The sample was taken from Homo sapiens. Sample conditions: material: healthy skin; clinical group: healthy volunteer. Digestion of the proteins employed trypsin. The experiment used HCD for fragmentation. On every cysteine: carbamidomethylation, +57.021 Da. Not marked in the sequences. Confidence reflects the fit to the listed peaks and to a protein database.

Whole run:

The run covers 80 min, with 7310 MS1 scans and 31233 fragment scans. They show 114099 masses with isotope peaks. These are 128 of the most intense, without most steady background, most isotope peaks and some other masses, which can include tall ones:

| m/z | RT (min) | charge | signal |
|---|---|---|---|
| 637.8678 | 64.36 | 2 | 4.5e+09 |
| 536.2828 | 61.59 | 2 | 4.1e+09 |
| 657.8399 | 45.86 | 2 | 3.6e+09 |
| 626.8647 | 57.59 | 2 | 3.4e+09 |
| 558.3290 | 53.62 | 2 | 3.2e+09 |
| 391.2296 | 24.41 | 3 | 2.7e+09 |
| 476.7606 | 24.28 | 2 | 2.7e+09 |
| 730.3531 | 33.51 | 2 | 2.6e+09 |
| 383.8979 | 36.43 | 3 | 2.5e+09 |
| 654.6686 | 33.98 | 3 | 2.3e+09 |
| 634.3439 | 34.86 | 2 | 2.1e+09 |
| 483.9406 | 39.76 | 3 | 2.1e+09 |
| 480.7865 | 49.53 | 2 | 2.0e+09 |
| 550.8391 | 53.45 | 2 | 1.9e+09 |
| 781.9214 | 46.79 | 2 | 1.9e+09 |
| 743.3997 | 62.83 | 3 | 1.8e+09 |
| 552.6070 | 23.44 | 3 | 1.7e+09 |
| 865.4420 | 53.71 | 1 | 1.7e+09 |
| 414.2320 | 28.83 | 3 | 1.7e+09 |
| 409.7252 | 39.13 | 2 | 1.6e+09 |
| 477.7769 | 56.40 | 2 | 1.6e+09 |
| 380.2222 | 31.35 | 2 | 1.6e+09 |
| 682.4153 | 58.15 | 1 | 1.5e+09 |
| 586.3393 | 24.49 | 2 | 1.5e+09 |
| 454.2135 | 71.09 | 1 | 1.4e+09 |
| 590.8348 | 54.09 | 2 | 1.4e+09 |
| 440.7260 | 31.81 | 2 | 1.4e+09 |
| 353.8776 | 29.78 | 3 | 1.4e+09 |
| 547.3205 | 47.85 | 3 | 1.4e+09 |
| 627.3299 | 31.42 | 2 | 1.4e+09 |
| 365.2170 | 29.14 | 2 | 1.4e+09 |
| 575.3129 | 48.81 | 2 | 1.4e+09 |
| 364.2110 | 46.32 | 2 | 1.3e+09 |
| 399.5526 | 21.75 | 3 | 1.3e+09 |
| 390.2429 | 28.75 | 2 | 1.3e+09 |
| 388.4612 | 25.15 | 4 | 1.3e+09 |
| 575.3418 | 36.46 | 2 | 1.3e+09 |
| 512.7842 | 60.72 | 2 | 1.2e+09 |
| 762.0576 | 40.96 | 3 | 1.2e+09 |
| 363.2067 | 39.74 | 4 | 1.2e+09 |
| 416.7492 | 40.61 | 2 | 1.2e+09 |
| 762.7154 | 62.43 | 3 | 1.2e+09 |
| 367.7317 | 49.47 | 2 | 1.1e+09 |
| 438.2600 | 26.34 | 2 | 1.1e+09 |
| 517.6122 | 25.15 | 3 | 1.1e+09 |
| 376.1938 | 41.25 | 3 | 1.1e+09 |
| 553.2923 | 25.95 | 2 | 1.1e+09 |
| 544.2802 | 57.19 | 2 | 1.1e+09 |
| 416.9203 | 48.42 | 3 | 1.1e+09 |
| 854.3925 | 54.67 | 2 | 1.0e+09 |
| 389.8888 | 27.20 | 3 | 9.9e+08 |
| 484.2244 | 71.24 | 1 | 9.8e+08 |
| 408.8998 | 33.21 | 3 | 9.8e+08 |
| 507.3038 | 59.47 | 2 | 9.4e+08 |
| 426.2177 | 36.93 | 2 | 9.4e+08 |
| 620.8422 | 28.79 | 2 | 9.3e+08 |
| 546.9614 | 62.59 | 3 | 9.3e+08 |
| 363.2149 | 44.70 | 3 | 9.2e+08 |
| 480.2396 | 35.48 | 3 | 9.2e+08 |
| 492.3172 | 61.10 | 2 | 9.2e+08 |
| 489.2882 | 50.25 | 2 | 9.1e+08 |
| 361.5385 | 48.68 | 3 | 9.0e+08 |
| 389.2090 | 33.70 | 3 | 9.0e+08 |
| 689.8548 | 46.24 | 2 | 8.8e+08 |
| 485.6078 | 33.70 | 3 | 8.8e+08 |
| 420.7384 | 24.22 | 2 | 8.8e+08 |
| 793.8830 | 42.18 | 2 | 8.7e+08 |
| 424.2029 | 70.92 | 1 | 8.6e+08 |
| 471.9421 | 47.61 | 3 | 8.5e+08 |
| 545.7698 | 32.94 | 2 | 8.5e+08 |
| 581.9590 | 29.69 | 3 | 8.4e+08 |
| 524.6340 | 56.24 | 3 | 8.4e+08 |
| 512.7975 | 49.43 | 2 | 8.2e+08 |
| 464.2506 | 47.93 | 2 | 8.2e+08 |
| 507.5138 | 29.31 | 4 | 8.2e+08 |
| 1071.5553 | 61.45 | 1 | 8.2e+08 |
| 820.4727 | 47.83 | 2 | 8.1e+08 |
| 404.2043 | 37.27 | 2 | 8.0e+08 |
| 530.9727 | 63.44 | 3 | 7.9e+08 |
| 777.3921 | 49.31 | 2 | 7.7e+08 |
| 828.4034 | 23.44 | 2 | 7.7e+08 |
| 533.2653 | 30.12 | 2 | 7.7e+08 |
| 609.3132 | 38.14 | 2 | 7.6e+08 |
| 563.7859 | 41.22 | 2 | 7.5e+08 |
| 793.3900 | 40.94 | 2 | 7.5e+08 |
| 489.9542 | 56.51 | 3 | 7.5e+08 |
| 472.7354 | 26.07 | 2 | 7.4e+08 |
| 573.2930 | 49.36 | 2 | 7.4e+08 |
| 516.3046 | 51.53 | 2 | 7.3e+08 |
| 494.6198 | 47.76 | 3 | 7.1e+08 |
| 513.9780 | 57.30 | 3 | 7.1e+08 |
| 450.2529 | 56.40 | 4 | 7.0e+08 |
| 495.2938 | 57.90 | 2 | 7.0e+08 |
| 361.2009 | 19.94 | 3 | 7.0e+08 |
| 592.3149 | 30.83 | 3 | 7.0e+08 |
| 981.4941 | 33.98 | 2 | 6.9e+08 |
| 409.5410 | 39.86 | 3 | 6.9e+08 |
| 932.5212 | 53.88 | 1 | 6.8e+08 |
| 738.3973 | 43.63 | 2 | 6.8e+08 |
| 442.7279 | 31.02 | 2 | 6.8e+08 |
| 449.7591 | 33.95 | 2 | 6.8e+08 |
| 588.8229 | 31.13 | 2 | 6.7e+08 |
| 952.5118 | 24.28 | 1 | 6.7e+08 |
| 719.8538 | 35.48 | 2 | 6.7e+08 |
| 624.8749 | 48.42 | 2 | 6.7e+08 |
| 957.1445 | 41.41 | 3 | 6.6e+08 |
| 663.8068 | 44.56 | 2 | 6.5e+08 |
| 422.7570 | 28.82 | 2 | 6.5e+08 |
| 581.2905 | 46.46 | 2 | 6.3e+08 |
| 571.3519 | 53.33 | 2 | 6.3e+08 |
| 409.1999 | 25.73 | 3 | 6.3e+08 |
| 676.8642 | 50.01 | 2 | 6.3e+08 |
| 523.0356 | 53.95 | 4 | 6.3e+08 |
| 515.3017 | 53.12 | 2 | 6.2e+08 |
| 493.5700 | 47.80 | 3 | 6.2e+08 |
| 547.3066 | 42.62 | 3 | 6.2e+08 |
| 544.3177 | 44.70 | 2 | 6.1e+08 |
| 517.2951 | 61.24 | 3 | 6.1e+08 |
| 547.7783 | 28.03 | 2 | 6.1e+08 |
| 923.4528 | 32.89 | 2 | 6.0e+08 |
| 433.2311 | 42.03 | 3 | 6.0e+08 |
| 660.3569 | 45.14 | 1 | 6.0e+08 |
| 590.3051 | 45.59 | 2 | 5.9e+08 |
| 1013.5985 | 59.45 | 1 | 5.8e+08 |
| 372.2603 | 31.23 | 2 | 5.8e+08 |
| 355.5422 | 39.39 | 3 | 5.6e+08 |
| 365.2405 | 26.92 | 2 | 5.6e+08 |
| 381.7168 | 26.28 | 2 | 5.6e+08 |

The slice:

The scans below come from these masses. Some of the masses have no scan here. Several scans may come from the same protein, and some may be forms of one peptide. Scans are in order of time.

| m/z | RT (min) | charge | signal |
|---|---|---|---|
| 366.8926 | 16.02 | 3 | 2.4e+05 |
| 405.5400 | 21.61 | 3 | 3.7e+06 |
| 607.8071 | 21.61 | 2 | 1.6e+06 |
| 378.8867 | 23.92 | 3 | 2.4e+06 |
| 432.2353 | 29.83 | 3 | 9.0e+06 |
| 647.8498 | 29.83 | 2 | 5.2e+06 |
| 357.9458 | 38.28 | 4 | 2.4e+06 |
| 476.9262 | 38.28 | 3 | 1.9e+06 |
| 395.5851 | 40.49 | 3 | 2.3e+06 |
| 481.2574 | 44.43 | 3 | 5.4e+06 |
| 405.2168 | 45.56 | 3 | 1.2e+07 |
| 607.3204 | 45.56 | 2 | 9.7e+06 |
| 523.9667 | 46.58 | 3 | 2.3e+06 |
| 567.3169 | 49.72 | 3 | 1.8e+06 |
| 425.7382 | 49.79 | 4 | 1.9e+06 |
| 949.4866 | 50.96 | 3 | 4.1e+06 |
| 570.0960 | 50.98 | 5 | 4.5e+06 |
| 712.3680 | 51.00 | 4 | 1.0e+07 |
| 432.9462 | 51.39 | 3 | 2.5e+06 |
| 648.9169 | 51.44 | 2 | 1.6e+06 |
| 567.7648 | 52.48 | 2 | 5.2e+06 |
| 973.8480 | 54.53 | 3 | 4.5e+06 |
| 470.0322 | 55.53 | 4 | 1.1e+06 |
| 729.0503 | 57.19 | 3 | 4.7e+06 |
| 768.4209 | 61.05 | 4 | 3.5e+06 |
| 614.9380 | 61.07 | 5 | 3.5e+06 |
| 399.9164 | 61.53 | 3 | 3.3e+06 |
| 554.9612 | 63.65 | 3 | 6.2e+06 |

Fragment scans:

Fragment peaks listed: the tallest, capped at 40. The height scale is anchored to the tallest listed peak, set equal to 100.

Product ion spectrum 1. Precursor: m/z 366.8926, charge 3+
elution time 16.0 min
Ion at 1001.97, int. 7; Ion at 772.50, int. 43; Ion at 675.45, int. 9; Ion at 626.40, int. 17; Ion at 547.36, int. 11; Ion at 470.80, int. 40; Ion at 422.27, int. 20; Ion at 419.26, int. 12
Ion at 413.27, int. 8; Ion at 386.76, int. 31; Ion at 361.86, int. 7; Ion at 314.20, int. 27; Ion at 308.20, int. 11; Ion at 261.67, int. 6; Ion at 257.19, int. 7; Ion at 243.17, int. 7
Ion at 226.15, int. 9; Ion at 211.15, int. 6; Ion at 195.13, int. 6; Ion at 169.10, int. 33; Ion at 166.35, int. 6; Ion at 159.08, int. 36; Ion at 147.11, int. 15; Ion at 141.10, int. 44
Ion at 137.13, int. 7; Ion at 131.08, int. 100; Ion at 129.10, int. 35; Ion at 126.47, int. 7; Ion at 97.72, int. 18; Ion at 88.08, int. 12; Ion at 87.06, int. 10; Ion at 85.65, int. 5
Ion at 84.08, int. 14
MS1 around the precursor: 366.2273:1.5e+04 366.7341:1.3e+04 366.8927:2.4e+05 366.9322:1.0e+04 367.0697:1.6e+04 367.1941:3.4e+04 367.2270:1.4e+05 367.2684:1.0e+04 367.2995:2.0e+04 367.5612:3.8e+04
Potential peptides: unknown

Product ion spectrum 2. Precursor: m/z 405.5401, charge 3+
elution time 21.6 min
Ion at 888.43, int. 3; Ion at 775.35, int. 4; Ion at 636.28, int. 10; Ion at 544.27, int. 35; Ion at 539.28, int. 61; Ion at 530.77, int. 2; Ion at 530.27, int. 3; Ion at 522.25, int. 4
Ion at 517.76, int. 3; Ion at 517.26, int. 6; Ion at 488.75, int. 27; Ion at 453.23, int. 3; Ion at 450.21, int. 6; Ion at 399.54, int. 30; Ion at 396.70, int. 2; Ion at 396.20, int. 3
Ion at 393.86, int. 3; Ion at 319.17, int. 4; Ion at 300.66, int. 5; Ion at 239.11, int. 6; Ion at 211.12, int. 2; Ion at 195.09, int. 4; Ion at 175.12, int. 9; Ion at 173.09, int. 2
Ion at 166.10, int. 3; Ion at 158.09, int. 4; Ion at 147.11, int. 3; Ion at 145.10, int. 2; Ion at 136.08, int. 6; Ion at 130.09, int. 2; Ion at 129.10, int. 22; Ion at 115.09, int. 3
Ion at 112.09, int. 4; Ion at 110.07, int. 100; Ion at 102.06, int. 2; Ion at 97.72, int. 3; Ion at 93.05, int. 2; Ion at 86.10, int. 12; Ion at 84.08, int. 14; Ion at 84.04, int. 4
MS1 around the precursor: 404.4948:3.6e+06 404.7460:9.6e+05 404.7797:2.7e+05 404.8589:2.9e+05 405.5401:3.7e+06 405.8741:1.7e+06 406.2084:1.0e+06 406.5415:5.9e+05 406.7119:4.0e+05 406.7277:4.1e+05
Potential peptides:
#1 HTALRGEMSGR | 0.99
Peak assignments: 175.12 [y1] | 319.17 [y3] | 450.21 [y4] | 636.28 [y6] | 396.70 [y7^2+] | 453.23 [y8^2+] | 488.75 [y9^2+] | 539.28 [y10^2+] | 239.11 [b2] | 158.09 [y1-17] | 775.35 [y7-17] | 888.43 [y8-17] | 530.27 [y10-18^2+] | 530.77 [y10-17^2+] | 211.12 [a2] | 399.54 [p-18^3+] | 145.10 [TA-28 internal] | 173.09 [TA internal] | 84.04 [imm E-18] | 86.10 [imm L/I] | 102.06 [imm E] | 110.07 [imm H] | 112.09 [imm R-17]

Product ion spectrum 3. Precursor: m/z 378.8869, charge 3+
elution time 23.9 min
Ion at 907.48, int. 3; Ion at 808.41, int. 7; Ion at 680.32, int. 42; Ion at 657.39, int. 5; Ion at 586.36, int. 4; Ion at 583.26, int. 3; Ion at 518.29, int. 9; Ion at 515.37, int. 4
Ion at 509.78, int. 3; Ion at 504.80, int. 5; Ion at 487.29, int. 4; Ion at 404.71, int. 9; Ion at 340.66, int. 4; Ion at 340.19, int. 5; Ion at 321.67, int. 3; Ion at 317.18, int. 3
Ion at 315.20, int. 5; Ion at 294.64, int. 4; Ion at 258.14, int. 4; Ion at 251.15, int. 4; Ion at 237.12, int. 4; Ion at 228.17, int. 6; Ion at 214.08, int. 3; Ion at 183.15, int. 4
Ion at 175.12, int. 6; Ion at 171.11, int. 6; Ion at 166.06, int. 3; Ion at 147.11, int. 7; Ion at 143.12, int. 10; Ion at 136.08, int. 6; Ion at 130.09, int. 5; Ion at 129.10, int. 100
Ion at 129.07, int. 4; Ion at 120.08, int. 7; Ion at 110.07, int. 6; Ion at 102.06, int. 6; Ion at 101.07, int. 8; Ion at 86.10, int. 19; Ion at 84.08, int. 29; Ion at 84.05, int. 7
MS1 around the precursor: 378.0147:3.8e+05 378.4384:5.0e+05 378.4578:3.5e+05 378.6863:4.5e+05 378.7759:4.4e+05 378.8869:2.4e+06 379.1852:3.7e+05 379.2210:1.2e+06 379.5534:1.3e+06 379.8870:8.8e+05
Potential peptides:
#1 VKVKPNMYR | 0.99
Peak assignments: 175.12 [y1] | 583.26 [y4] | 680.32 [y5] | 340.66 [y5^2+] | 808.41 [y6] | 404.71 [y6^2+] | 907.48 [y7] | 518.29 [y8^2+] | 228.17 [b2] | 509.78 [y8-17^2+] | 84.08 [imm K-17] | 136.08 [imm Y]

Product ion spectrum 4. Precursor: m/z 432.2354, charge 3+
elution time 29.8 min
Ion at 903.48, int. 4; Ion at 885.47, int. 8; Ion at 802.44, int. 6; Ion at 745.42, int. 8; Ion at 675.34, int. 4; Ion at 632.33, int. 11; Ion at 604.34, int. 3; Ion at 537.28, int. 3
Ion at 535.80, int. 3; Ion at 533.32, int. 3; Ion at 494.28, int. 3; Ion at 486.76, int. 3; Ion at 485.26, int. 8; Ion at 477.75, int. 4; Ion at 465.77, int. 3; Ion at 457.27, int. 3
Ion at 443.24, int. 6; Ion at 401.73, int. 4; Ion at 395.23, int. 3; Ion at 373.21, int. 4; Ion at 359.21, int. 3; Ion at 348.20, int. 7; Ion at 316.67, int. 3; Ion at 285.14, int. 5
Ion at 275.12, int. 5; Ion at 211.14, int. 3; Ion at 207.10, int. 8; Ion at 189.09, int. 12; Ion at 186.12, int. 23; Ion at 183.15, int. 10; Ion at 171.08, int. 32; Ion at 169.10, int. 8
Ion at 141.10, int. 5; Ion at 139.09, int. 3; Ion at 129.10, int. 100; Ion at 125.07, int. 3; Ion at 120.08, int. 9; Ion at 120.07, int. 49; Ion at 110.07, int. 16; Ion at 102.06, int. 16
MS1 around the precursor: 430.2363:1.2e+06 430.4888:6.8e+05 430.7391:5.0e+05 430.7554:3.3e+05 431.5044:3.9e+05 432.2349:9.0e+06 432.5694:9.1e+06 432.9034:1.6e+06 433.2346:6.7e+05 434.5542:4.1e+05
Potential peptides:
#1 GKPIHHFLGTST | 0.99
Peak assignments: 120.07 [y1] | 207.10 [y2] | 186.12 [b2] | 533.32 [b5] | 465.77 [b8^2+] | 494.28 [b9^2+] | 102.06 [y1-18] | 189.09 [y2-18] | 169.10 [b2-17] | 535.80 [b10-18^2+] | 348.20 [PIH internal] | 485.26 [PIHH internal] | 632.33 [PIHHF internal] | 745.42 [PIHHFL internal] | 110.07 [imm H] | 120.08 [imm F]

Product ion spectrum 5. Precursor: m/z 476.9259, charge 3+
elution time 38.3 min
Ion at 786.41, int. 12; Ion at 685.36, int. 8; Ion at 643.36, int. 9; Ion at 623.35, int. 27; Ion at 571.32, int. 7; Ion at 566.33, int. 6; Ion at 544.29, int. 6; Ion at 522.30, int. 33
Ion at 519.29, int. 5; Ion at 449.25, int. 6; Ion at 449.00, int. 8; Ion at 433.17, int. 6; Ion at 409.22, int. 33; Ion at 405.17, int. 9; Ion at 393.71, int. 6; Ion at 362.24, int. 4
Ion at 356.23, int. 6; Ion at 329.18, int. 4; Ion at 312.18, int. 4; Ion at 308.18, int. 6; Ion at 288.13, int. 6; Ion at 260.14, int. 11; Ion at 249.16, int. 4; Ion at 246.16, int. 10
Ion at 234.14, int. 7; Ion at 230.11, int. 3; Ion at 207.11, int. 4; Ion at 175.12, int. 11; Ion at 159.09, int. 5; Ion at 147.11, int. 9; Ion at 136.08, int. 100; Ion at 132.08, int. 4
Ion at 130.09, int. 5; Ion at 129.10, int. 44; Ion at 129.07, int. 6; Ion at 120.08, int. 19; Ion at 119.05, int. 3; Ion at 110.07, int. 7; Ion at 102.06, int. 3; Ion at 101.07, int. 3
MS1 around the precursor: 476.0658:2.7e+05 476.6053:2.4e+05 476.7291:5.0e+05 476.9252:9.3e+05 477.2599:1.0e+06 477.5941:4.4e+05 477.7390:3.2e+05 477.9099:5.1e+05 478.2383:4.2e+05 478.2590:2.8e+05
Potential peptides:
#1 TWKGAVYGGFKSK | 0.99
Peak assignments: 147.11 [y1] | 234.14 [y2] | 362.24 [y3] | 566.33 [y5] | 623.35 [y6] | 312.18 [y6^2+] | 786.41 [y7] | 393.71 [y7^2+] | 571.32 [y11^2+] | 288.13 [b2] | 544.29 [b5] | 643.36 [b6] | 129.10 [y1-18] | 130.09 [y1-17] | 260.14 [a2] | 101.07 [GA-28 internal] | 129.07 [GA internal] | 356.23 [KGAV internal] | 120.08 [imm F] | 136.08 [imm Y] | 159.09 [imm W]

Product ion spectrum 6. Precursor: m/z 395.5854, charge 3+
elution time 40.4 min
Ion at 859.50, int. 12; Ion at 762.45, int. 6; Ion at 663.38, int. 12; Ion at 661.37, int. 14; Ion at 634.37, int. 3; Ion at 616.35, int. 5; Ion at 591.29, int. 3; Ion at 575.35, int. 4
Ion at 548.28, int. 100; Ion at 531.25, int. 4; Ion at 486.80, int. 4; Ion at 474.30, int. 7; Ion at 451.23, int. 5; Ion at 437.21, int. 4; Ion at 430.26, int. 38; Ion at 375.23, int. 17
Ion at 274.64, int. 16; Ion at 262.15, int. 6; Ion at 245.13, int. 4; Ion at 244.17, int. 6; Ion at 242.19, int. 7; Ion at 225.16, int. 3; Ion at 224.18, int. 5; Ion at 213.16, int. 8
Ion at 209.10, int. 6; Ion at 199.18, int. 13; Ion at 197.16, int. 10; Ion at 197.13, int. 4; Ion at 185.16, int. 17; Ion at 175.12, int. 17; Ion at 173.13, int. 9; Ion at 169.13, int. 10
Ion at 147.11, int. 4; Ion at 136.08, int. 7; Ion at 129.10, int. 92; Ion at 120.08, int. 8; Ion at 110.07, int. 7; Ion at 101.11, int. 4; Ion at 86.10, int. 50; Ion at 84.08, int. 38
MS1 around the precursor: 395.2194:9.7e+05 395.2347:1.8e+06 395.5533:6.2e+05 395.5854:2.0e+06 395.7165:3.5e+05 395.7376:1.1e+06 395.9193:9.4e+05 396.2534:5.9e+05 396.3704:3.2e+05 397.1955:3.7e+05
Potential peptides:
#1 VLIPVKQYPK | 0.99
Peak assignments: 147.11 [y1] | 244.17 [y2] | 663.38 [y5] | 762.45 [y6] | 859.50 [y7] | 430.26 [y7^2+] | 486.80 [y8^2+] | 213.16 [b2] | 129.10 [y1-18] | 185.16 [a2] | 616.35 [PVKQY internal] | 84.08 [imm K-17] | 86.10 [imm L/I] | 101.11 [imm K] | 136.08 [imm Y]

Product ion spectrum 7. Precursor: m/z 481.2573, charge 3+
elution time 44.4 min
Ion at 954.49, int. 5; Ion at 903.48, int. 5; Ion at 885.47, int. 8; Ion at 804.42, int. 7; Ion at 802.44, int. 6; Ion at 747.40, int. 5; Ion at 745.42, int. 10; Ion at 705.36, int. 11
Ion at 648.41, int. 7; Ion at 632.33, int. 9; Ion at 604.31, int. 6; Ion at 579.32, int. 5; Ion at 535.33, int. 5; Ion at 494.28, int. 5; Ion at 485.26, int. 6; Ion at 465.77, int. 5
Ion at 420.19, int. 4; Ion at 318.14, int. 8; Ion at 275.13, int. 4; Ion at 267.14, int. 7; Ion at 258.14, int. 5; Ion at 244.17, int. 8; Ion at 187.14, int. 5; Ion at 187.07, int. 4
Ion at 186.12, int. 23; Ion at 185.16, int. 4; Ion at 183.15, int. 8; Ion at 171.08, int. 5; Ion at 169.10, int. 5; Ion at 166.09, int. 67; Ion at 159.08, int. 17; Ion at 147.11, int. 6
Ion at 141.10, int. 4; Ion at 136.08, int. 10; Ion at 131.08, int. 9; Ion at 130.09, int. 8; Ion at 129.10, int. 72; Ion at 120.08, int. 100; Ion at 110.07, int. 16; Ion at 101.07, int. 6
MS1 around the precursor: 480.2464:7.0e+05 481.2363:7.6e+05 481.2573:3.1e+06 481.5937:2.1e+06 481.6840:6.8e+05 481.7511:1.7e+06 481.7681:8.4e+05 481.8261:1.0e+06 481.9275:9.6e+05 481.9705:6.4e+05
Against scan 4, the neutral mass is about 147.07 Da heavier. The peaks in common include that scan's b2, b8^2+ and b9^2+. Moved by the same mass: scan 4's y1 to 267.14 (y2 here).
Potential peptides:
#1 GKPIHHFLGTSTF | 0.80
Peak assignments: 166.09 [y1] | 267.14 [y2] | 186.12 [b2] | 465.77 [b8^2+] | 494.28 [b9^2+] | 169.10 [b2-17] | 579.32 [b11-18^2+] | 131.08 [GT-28 internal] | 159.08 [GT internal] | 275.13 [HH internal] | 485.26 [PIHH internal] | 632.33 [PIHHF internal] | 745.42 [PIHHFL internal] | 110.07 [imm H] | 120.08 [imm F]

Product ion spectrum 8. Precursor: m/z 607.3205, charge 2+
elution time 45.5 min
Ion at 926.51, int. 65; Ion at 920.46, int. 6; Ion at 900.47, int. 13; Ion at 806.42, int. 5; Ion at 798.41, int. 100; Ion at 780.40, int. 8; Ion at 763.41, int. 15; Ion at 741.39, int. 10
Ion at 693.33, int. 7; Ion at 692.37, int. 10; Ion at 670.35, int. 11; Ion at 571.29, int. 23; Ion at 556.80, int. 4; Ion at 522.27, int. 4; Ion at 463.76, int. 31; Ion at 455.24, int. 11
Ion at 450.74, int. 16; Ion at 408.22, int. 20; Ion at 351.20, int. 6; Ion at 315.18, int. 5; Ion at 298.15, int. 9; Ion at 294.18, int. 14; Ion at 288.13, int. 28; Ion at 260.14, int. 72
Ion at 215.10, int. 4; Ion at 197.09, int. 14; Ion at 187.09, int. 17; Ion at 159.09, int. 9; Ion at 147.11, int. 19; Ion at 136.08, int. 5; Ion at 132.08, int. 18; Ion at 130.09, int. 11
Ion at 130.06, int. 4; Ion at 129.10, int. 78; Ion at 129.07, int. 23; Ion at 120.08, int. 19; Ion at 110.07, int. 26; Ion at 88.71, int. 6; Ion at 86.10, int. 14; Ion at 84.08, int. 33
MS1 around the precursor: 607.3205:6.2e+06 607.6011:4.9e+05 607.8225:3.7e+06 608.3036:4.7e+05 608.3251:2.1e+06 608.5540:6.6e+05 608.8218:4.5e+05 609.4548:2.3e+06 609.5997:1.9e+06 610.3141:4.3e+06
Relative to scan 5, the neutral mass is about 215.13 Da lighter. Recurring here: that scan's b2 and y1. Moved by the same mass, divided by the ion's charge: that scan's y5 to 351.20 (y3 here), y6 to 408.22 (y4 here), y7 to 571.29 (y5 here), y11^2+ to 463.76 (y9^2+ here).
Potential peptides:
#1 TWKGAVYGGFK | 0.99
Peak assignments: 147.11 [y1] | 294.18 [y2] | 351.20 [y3] | 408.22 [y4] | 571.29 [y5] | 670.35 [y6] | 741.39 [y7] | 798.41 [y8] | 926.51 [y9] | 463.76 [y9^2+] | 556.80 [y10^2+] | 288.13 [b2] | 806.42 [b7] | 920.46 [b9] | 129.10 [y1-18] | 130.09 [y1-17] | 455.24 [b4-18] | 260.14 [a2] | 129.07 [GA internal] | 315.18 [WK internal] | 84.08 [imm K-17] | 120.08 [imm F] | 136.08 [imm Y] | 159.09 [imm W]

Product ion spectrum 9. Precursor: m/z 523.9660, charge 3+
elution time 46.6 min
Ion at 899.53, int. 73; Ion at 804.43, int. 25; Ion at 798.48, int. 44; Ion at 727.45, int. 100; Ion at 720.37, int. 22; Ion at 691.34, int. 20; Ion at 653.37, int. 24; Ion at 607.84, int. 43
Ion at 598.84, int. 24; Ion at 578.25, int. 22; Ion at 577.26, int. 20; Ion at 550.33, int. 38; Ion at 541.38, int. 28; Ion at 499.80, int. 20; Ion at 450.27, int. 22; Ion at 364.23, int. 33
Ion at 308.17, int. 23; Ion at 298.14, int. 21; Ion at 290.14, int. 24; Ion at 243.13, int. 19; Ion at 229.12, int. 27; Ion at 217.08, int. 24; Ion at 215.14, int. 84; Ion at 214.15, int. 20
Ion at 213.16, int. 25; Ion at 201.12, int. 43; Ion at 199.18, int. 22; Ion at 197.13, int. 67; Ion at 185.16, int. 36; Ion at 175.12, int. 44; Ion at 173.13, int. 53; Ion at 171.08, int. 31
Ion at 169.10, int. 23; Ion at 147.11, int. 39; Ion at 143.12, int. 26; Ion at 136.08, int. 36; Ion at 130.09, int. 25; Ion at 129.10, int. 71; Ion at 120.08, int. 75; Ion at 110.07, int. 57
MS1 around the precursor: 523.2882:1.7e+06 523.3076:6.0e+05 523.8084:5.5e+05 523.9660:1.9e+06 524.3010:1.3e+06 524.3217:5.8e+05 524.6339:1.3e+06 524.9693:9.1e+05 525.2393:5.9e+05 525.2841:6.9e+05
Potential peptides:
#1 ELLDTVTAPQKNLK | 0.99
Peak assignments: 147.11 [y1] | 727.45 [y6] | 364.23 [y6^2+] | 798.48 [y7] | 899.53 [y8] | 450.27 [y8^2+] | 499.80 [y9^2+] | 550.33 [y10^2+] | 607.84 [y11^2+] | 243.13 [b2] | 598.84 [b11^2+] | 129.10 [y1-18] | 130.09 [y1-17] | 215.14 [a2]

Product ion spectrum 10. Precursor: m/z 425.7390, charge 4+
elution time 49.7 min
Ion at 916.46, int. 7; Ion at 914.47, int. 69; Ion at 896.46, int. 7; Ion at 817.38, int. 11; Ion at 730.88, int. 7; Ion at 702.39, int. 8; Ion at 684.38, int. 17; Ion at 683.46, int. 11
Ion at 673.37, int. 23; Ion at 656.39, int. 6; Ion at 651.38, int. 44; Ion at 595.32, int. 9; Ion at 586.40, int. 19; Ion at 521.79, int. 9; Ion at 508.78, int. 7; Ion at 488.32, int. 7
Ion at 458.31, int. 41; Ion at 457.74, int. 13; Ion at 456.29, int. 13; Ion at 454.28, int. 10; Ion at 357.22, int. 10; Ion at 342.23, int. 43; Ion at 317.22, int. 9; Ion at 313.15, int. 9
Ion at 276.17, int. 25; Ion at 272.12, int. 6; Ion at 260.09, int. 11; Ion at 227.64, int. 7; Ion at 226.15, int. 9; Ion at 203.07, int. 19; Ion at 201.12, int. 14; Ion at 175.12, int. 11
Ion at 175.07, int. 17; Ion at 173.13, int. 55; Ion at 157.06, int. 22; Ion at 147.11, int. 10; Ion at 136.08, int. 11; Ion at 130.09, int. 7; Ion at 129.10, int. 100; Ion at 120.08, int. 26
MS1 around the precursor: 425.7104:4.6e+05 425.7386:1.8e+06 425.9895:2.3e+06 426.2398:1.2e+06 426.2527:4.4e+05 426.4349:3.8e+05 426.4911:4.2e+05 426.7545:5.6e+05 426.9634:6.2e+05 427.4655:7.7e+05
Potential peptides:
#1 TVRVPMMSDPKAVLR | 0.99
Peak assignments: 175.12 [y1] | 458.31 [y4] | 586.40 [y5] | 683.46 [y6] | 342.23 [y6^2+] | 508.78 [y9^2+] | 201.12 [b2] | 357.22 [b3] | 456.29 [b4] | 684.38 [b6] | 173.13 [a2] | 656.39 [a6]

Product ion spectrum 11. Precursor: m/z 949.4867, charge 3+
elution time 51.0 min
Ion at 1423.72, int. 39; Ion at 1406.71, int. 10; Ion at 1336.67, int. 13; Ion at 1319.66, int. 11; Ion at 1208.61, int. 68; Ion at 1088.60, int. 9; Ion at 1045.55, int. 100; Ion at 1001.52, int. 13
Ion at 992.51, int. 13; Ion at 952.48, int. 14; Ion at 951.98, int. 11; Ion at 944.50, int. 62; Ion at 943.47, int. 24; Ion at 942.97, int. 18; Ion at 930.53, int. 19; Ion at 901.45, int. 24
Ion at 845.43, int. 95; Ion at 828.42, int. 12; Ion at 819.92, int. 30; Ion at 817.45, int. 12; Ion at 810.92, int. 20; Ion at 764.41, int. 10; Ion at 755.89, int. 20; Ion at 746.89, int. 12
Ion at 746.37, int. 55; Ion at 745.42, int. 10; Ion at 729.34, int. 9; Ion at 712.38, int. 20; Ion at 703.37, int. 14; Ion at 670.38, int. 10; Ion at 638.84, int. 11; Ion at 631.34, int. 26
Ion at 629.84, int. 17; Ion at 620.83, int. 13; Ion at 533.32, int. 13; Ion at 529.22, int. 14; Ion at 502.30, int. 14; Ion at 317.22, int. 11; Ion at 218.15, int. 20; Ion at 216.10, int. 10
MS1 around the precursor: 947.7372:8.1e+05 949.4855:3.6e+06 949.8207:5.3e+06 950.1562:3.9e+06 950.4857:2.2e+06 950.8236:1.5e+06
Potential peptides:
#1 GKPIHHFLGTSTFSQYTVVDENAVAK | 0.99
Peak assignments: 218.15 [y2] | 317.22 [y3] | 502.30 [y5] | 631.34 [y6] | 746.37 [y7] | 845.43 [y8] | 944.50 [y9] | 1045.55 [y10] | 1208.61 [y11] | 1336.67 [y12] | 1423.72 [y13] | 533.32 [b5] | 670.38 [b6] | 817.45 [b7] | 930.53 [b8] | 1088.60 [b10] | 638.84 [b12^2+] | 712.38 [b13^2+] | 755.89 [b14^2+] | 819.92 [b15^2+] | 901.45 [b16^2+] | 951.98 [b17^2+] | 1001.52 [b18^2+] | 729.34 [y7-17] | 1319.66 [y12-17] | 629.84 [b12-18^2+] | 1406.71 [b13-17] | 703.37 [b13-18^2+] | 746.89 [b14-18^2+] | 810.92 [b15-18^2+] | 942.97 [b17-18^2+] | 992.51 [b18-18^2+] | 943.47 [p-18^3+] | 216.10 [SQ internal] | 745.42 [PIHHFL internal] | 952.48 [b17^2+ isotope]

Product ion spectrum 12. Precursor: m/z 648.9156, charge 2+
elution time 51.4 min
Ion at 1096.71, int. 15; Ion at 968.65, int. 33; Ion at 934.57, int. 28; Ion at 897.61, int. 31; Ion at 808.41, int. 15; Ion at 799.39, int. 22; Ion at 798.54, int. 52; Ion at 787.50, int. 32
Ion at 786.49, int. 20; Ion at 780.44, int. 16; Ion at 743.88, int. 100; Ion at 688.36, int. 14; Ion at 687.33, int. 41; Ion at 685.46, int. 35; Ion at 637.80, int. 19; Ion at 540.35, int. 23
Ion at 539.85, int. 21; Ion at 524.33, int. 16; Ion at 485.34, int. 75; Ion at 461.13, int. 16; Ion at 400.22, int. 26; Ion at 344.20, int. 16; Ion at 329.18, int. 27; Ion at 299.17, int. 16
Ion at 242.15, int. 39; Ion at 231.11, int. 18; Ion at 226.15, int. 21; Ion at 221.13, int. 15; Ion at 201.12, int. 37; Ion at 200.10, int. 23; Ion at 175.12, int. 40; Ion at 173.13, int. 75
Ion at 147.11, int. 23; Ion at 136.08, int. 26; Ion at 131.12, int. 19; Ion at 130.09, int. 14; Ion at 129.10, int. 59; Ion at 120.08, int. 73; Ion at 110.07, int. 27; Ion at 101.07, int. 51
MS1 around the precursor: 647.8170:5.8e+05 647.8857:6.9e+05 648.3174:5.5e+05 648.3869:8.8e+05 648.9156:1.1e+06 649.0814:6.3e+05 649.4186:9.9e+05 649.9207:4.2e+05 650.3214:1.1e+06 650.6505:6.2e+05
Potential peptides:
#1 TVQAVLTVPKLK | 0.99
Peak assignments: 147.11 [y1] | 485.34 [y4] | 685.46 [y6] | 798.54 [y7] | 897.61 [y8] | 968.65 [y9] | 1096.71 [y10] | 201.12 [b2] | 329.18 [b3] | 400.22 [b4] | 129.10 [y1-18] | 130.09 [y1-17] | 539.85 [y10-18^2+] | 173.13 [a2] | 299.17 [VQA internal] | 101.07 [imm Q] | 540.35 [y10-18^2+ isotope]

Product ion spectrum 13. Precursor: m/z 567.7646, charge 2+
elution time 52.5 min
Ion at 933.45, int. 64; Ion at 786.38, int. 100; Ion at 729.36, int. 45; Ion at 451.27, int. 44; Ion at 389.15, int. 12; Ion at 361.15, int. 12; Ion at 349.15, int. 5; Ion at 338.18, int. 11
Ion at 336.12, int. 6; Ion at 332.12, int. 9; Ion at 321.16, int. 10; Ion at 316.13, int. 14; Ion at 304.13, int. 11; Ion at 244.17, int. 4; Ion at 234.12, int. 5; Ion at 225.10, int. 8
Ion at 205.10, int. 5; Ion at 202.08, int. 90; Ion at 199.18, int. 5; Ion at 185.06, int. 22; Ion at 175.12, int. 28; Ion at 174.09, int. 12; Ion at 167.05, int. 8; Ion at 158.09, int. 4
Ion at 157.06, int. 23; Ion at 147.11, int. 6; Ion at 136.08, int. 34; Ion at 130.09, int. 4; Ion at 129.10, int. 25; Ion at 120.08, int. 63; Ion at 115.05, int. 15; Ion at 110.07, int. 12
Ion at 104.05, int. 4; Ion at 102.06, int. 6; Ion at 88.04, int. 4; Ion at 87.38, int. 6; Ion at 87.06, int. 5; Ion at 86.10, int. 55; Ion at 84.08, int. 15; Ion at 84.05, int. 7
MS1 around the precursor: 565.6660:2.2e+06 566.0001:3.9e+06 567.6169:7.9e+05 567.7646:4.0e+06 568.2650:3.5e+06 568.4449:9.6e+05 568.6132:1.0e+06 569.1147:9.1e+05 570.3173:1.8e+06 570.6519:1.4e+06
Potential peptides:
#1 SNFGYDLYR | 0.99
Peak assignments: 175.12 [y1] | 338.18 [y2] | 451.27 [y3] | 729.36 [y5] | 786.38 [y6] | 933.45 [y7] | 202.08 [b2] | 349.15 [b3] | 158.09 [y1-17] | 185.06 [b2-17] | 332.12 [b3-17] | 389.15 [b4-17] | 174.09 [a2] | 321.16 [a3] | 205.10 [FG internal] | 336.12 [GYD internal] | 86.10 [imm L/I] | 87.06 [imm N] | 88.04 [imm D] | 120.08 [imm F] | 136.08 [imm Y]

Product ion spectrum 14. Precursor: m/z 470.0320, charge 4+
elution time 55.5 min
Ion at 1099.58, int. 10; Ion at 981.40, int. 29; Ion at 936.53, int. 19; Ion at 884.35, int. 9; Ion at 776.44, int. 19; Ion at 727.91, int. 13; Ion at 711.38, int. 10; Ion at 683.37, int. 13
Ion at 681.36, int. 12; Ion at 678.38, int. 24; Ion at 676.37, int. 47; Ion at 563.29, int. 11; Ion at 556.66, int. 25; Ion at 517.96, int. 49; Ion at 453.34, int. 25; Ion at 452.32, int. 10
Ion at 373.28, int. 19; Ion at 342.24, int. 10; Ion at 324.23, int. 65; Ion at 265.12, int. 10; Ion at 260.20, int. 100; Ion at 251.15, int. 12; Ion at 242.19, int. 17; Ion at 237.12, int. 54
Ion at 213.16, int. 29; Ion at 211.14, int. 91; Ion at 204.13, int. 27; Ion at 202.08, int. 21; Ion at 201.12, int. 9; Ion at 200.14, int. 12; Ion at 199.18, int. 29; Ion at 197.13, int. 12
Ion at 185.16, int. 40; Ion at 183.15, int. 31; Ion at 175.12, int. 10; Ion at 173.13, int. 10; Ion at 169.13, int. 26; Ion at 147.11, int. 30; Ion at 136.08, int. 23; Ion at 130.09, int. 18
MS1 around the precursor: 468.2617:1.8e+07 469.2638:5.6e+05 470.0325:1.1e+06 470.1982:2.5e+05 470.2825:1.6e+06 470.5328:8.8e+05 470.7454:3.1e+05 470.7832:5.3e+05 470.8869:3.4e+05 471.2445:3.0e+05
Relative to scan 6, this peptide measures about 692.36 Da heavier. The peaks in common include scan 6's b2 and y1. Moved by the same mass, divided by the ion's charge: that scan's y2 to 936.53 (y8 here), y7^2+ to 776.44 (y13^2+ here).
Potential peptides:
#1 VLIPVKQYPKFNFVGK | 0.99
Peak assignments: 147.11 [y1] | 204.13 [y2] | 711.38 [y6] | 936.53 [y8] | 1099.58 [y9] | 678.38 [y11^2+] | 727.91 [y12^2+] | 776.44 [y13^2+] | 517.96 [y13^3+] | 213.16 [b2] | 130.09 [y1-17] | 185.16 [a2] | 324.23 [LIP internal] | 136.08 [imm Y]

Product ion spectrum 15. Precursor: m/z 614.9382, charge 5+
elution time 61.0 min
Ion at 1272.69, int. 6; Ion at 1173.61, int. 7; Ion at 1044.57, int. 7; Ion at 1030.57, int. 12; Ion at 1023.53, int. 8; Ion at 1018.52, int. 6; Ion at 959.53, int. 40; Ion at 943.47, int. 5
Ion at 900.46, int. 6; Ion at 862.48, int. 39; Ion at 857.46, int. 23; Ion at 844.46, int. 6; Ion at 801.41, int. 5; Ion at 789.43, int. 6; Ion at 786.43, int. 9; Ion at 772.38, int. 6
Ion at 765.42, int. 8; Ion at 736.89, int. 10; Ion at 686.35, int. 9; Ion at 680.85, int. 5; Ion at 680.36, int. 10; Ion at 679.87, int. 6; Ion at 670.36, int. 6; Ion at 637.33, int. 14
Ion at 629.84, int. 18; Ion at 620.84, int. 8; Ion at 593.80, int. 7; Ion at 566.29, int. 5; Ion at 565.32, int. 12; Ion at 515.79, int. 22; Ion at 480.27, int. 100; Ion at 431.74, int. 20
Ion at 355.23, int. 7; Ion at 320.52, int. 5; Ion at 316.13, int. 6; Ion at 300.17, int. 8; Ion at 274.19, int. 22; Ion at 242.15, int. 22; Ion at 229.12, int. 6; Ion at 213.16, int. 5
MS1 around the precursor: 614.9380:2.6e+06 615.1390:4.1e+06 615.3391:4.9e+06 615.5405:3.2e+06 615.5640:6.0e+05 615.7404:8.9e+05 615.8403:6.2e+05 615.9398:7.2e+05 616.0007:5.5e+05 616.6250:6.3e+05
Potential peptides:
#1 AAVLWEVKKPFSIEDVEVAPPKAYEVR | 0.99
Peak assignments: 274.19 [y2] | 566.29 [y4] | 637.33 [y5] | 765.42 [y6] | 862.48 [y7] | 431.74 [y7^2+] | 959.53 [y8] | 480.27 [y8^2+] | 320.52 [y8^3+] | 1030.57 [y9] | 515.79 [y9^2+] | 565.32 [y10^2+] | 629.84 [y11^2+] | 736.89 [y13^2+] | 801.41 [y14^2+] | 1023.53 [y18^2+] | 242.15 [b3] | 355.23 [b4] | 670.36 [b6] | 857.46 [b15^2+] | 620.84 [y11-18^2+] | 213.16 [VL internal] | 229.12 [EV internal] | 300.17 [LW internal] | 316.13 [WE internal] | 686.35 [PPKAYE internal]

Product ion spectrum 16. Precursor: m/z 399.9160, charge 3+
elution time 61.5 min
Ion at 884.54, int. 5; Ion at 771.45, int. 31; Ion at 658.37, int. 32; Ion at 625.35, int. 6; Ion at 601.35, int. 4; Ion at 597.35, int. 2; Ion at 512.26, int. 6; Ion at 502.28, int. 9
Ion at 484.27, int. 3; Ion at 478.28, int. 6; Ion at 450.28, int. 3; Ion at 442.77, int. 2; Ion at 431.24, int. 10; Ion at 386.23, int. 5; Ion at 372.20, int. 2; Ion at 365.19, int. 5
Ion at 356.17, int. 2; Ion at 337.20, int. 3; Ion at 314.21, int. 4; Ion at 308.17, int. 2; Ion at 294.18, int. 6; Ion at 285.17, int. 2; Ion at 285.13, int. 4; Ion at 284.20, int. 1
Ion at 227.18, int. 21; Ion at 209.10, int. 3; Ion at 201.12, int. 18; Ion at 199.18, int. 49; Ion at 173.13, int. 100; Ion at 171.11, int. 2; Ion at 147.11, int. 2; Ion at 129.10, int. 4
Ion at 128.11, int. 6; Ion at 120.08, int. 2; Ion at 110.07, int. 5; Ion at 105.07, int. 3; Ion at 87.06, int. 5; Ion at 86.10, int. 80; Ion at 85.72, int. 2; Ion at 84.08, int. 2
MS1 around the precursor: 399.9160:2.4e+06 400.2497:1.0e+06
Potential peptides:
#1 SILLLGVAHFK | 0.99
Peak assignments: 147.11 [y1] | 294.18 [y2] | 431.24 [y3] | 502.28 [y4] | 601.35 [y5] | 658.37 [y6] | 771.45 [y7] | 386.23 [y7^2+] | 884.54 [y8] | 442.77 [y8^2+] | 201.12 [b2] | 314.21 [b3] | 129.10 [y1-18] | 484.27 [y4-18] | 173.13 [a2] | 171.11 [LG internal] | 199.18 [IL-28 internal] | 209.10 [AH internal] | 227.18 [IL internal] | 284.20 [LLG internal] | 285.13 [HF internal] | 308.17 [VAH internal] | 356.17 [AHF internal] | 365.19 [GVAH internal] | 84.08 [imm K-17] | 86.10 [imm L/I] | 110.07 [imm H] | 120.08 [imm F]

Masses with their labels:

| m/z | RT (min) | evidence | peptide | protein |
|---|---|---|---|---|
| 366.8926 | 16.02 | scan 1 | unknown | - |
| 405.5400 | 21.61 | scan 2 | HTALRGEMSGR | SPTBN2 |
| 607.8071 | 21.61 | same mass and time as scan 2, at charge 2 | HTALRGEMSGR | SPTBN2 |
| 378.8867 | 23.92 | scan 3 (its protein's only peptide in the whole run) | VKVKPNMYR | MAMDC2 (rests on one peptide) |
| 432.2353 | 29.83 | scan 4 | GKPIHHFLGTST | ADH1B |
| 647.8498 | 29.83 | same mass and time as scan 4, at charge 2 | GKPIHHFLGTST | ADH1B |
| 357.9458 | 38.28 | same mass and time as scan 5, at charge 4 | TWKGAVYGGFKSK | ADH1B |
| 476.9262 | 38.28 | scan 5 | TWKGAVYGGFKSK | ADH1B |
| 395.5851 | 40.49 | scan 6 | VLIPVKQYPK | KHDRBS1 (or a close relative) |
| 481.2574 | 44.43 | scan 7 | GKPIHHFLGTSTF (uncertain) | ADH1B, if the peptide is right |
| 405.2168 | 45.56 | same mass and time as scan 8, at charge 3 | TWKGAVYGGFK | ADH1B |
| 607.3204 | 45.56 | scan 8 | TWKGAVYGGFK | ADH1B |
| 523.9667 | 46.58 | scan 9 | ELLDTVTAPQKNLK | SERPINF1 |
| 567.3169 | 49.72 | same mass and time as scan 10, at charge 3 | TVRVPMMSDPKAVLR | SERPINF1 |
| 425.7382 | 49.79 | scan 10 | TVRVPMMSDPKAVLR | SERPINF1 |
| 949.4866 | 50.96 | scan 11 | GKPIHHFLGTSTFSQYTVVDENAVAK | ADH1B |
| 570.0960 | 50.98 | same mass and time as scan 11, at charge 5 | GKPIHHFLGTSTFSQYTVVDENAVAK | ADH1B |
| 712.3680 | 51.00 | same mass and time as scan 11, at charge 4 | GKPIHHFLGTSTFSQYTVVDENAVAK | ADH1B |
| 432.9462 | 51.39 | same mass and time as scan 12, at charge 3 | TVQAVLTVPKLK | SERPINF1 |
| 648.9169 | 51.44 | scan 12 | TVQAVLTVPKLK | SERPINF1 |
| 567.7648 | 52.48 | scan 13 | SNFGYDLYR | SERPINF1 |
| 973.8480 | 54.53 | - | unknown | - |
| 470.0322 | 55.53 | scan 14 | VLIPVKQYPKFNFVGK | KHDRBS1 (or a close relative) |
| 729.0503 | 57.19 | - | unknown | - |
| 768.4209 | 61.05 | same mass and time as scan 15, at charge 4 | AAVLWEVKKPFSIEDVEVAPPKAYEVR | ADH1B |
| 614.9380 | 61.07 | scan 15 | AAVLWEVKKPFSIEDVEVAPPKAYEVR | ADH1B |
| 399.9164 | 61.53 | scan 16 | SILLLGVAHFK | SERPINF1 |
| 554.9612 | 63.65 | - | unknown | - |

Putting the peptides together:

- Scans 4, 5, 8, 11 and 15: 5 peptides of All-trans-retinol dehydrogenase [NAD(+)] ADH1B (ADH1B, P00325). These scans cover residues 12-38, 135-160 and 314-326 of its 375 residues. Scan 7 may belong here too.
- Scans 6 and 14: 2 peptides of KH domain-containing, RNA-binding, signal transduction-associated protein 1 (KHDRBS1, Q07666). These scans cover residues 160-175 of its 443 residues. Each could also come from a close relative.
- Scans 9, 10, 12, 13 and 16: 5 peptides of Pigment epithelium-derived factor (SERPINF1, P36955). These scans cover residues 59-67, 124-137, 204-214, 238-252 and 307-318 of its 418 residues.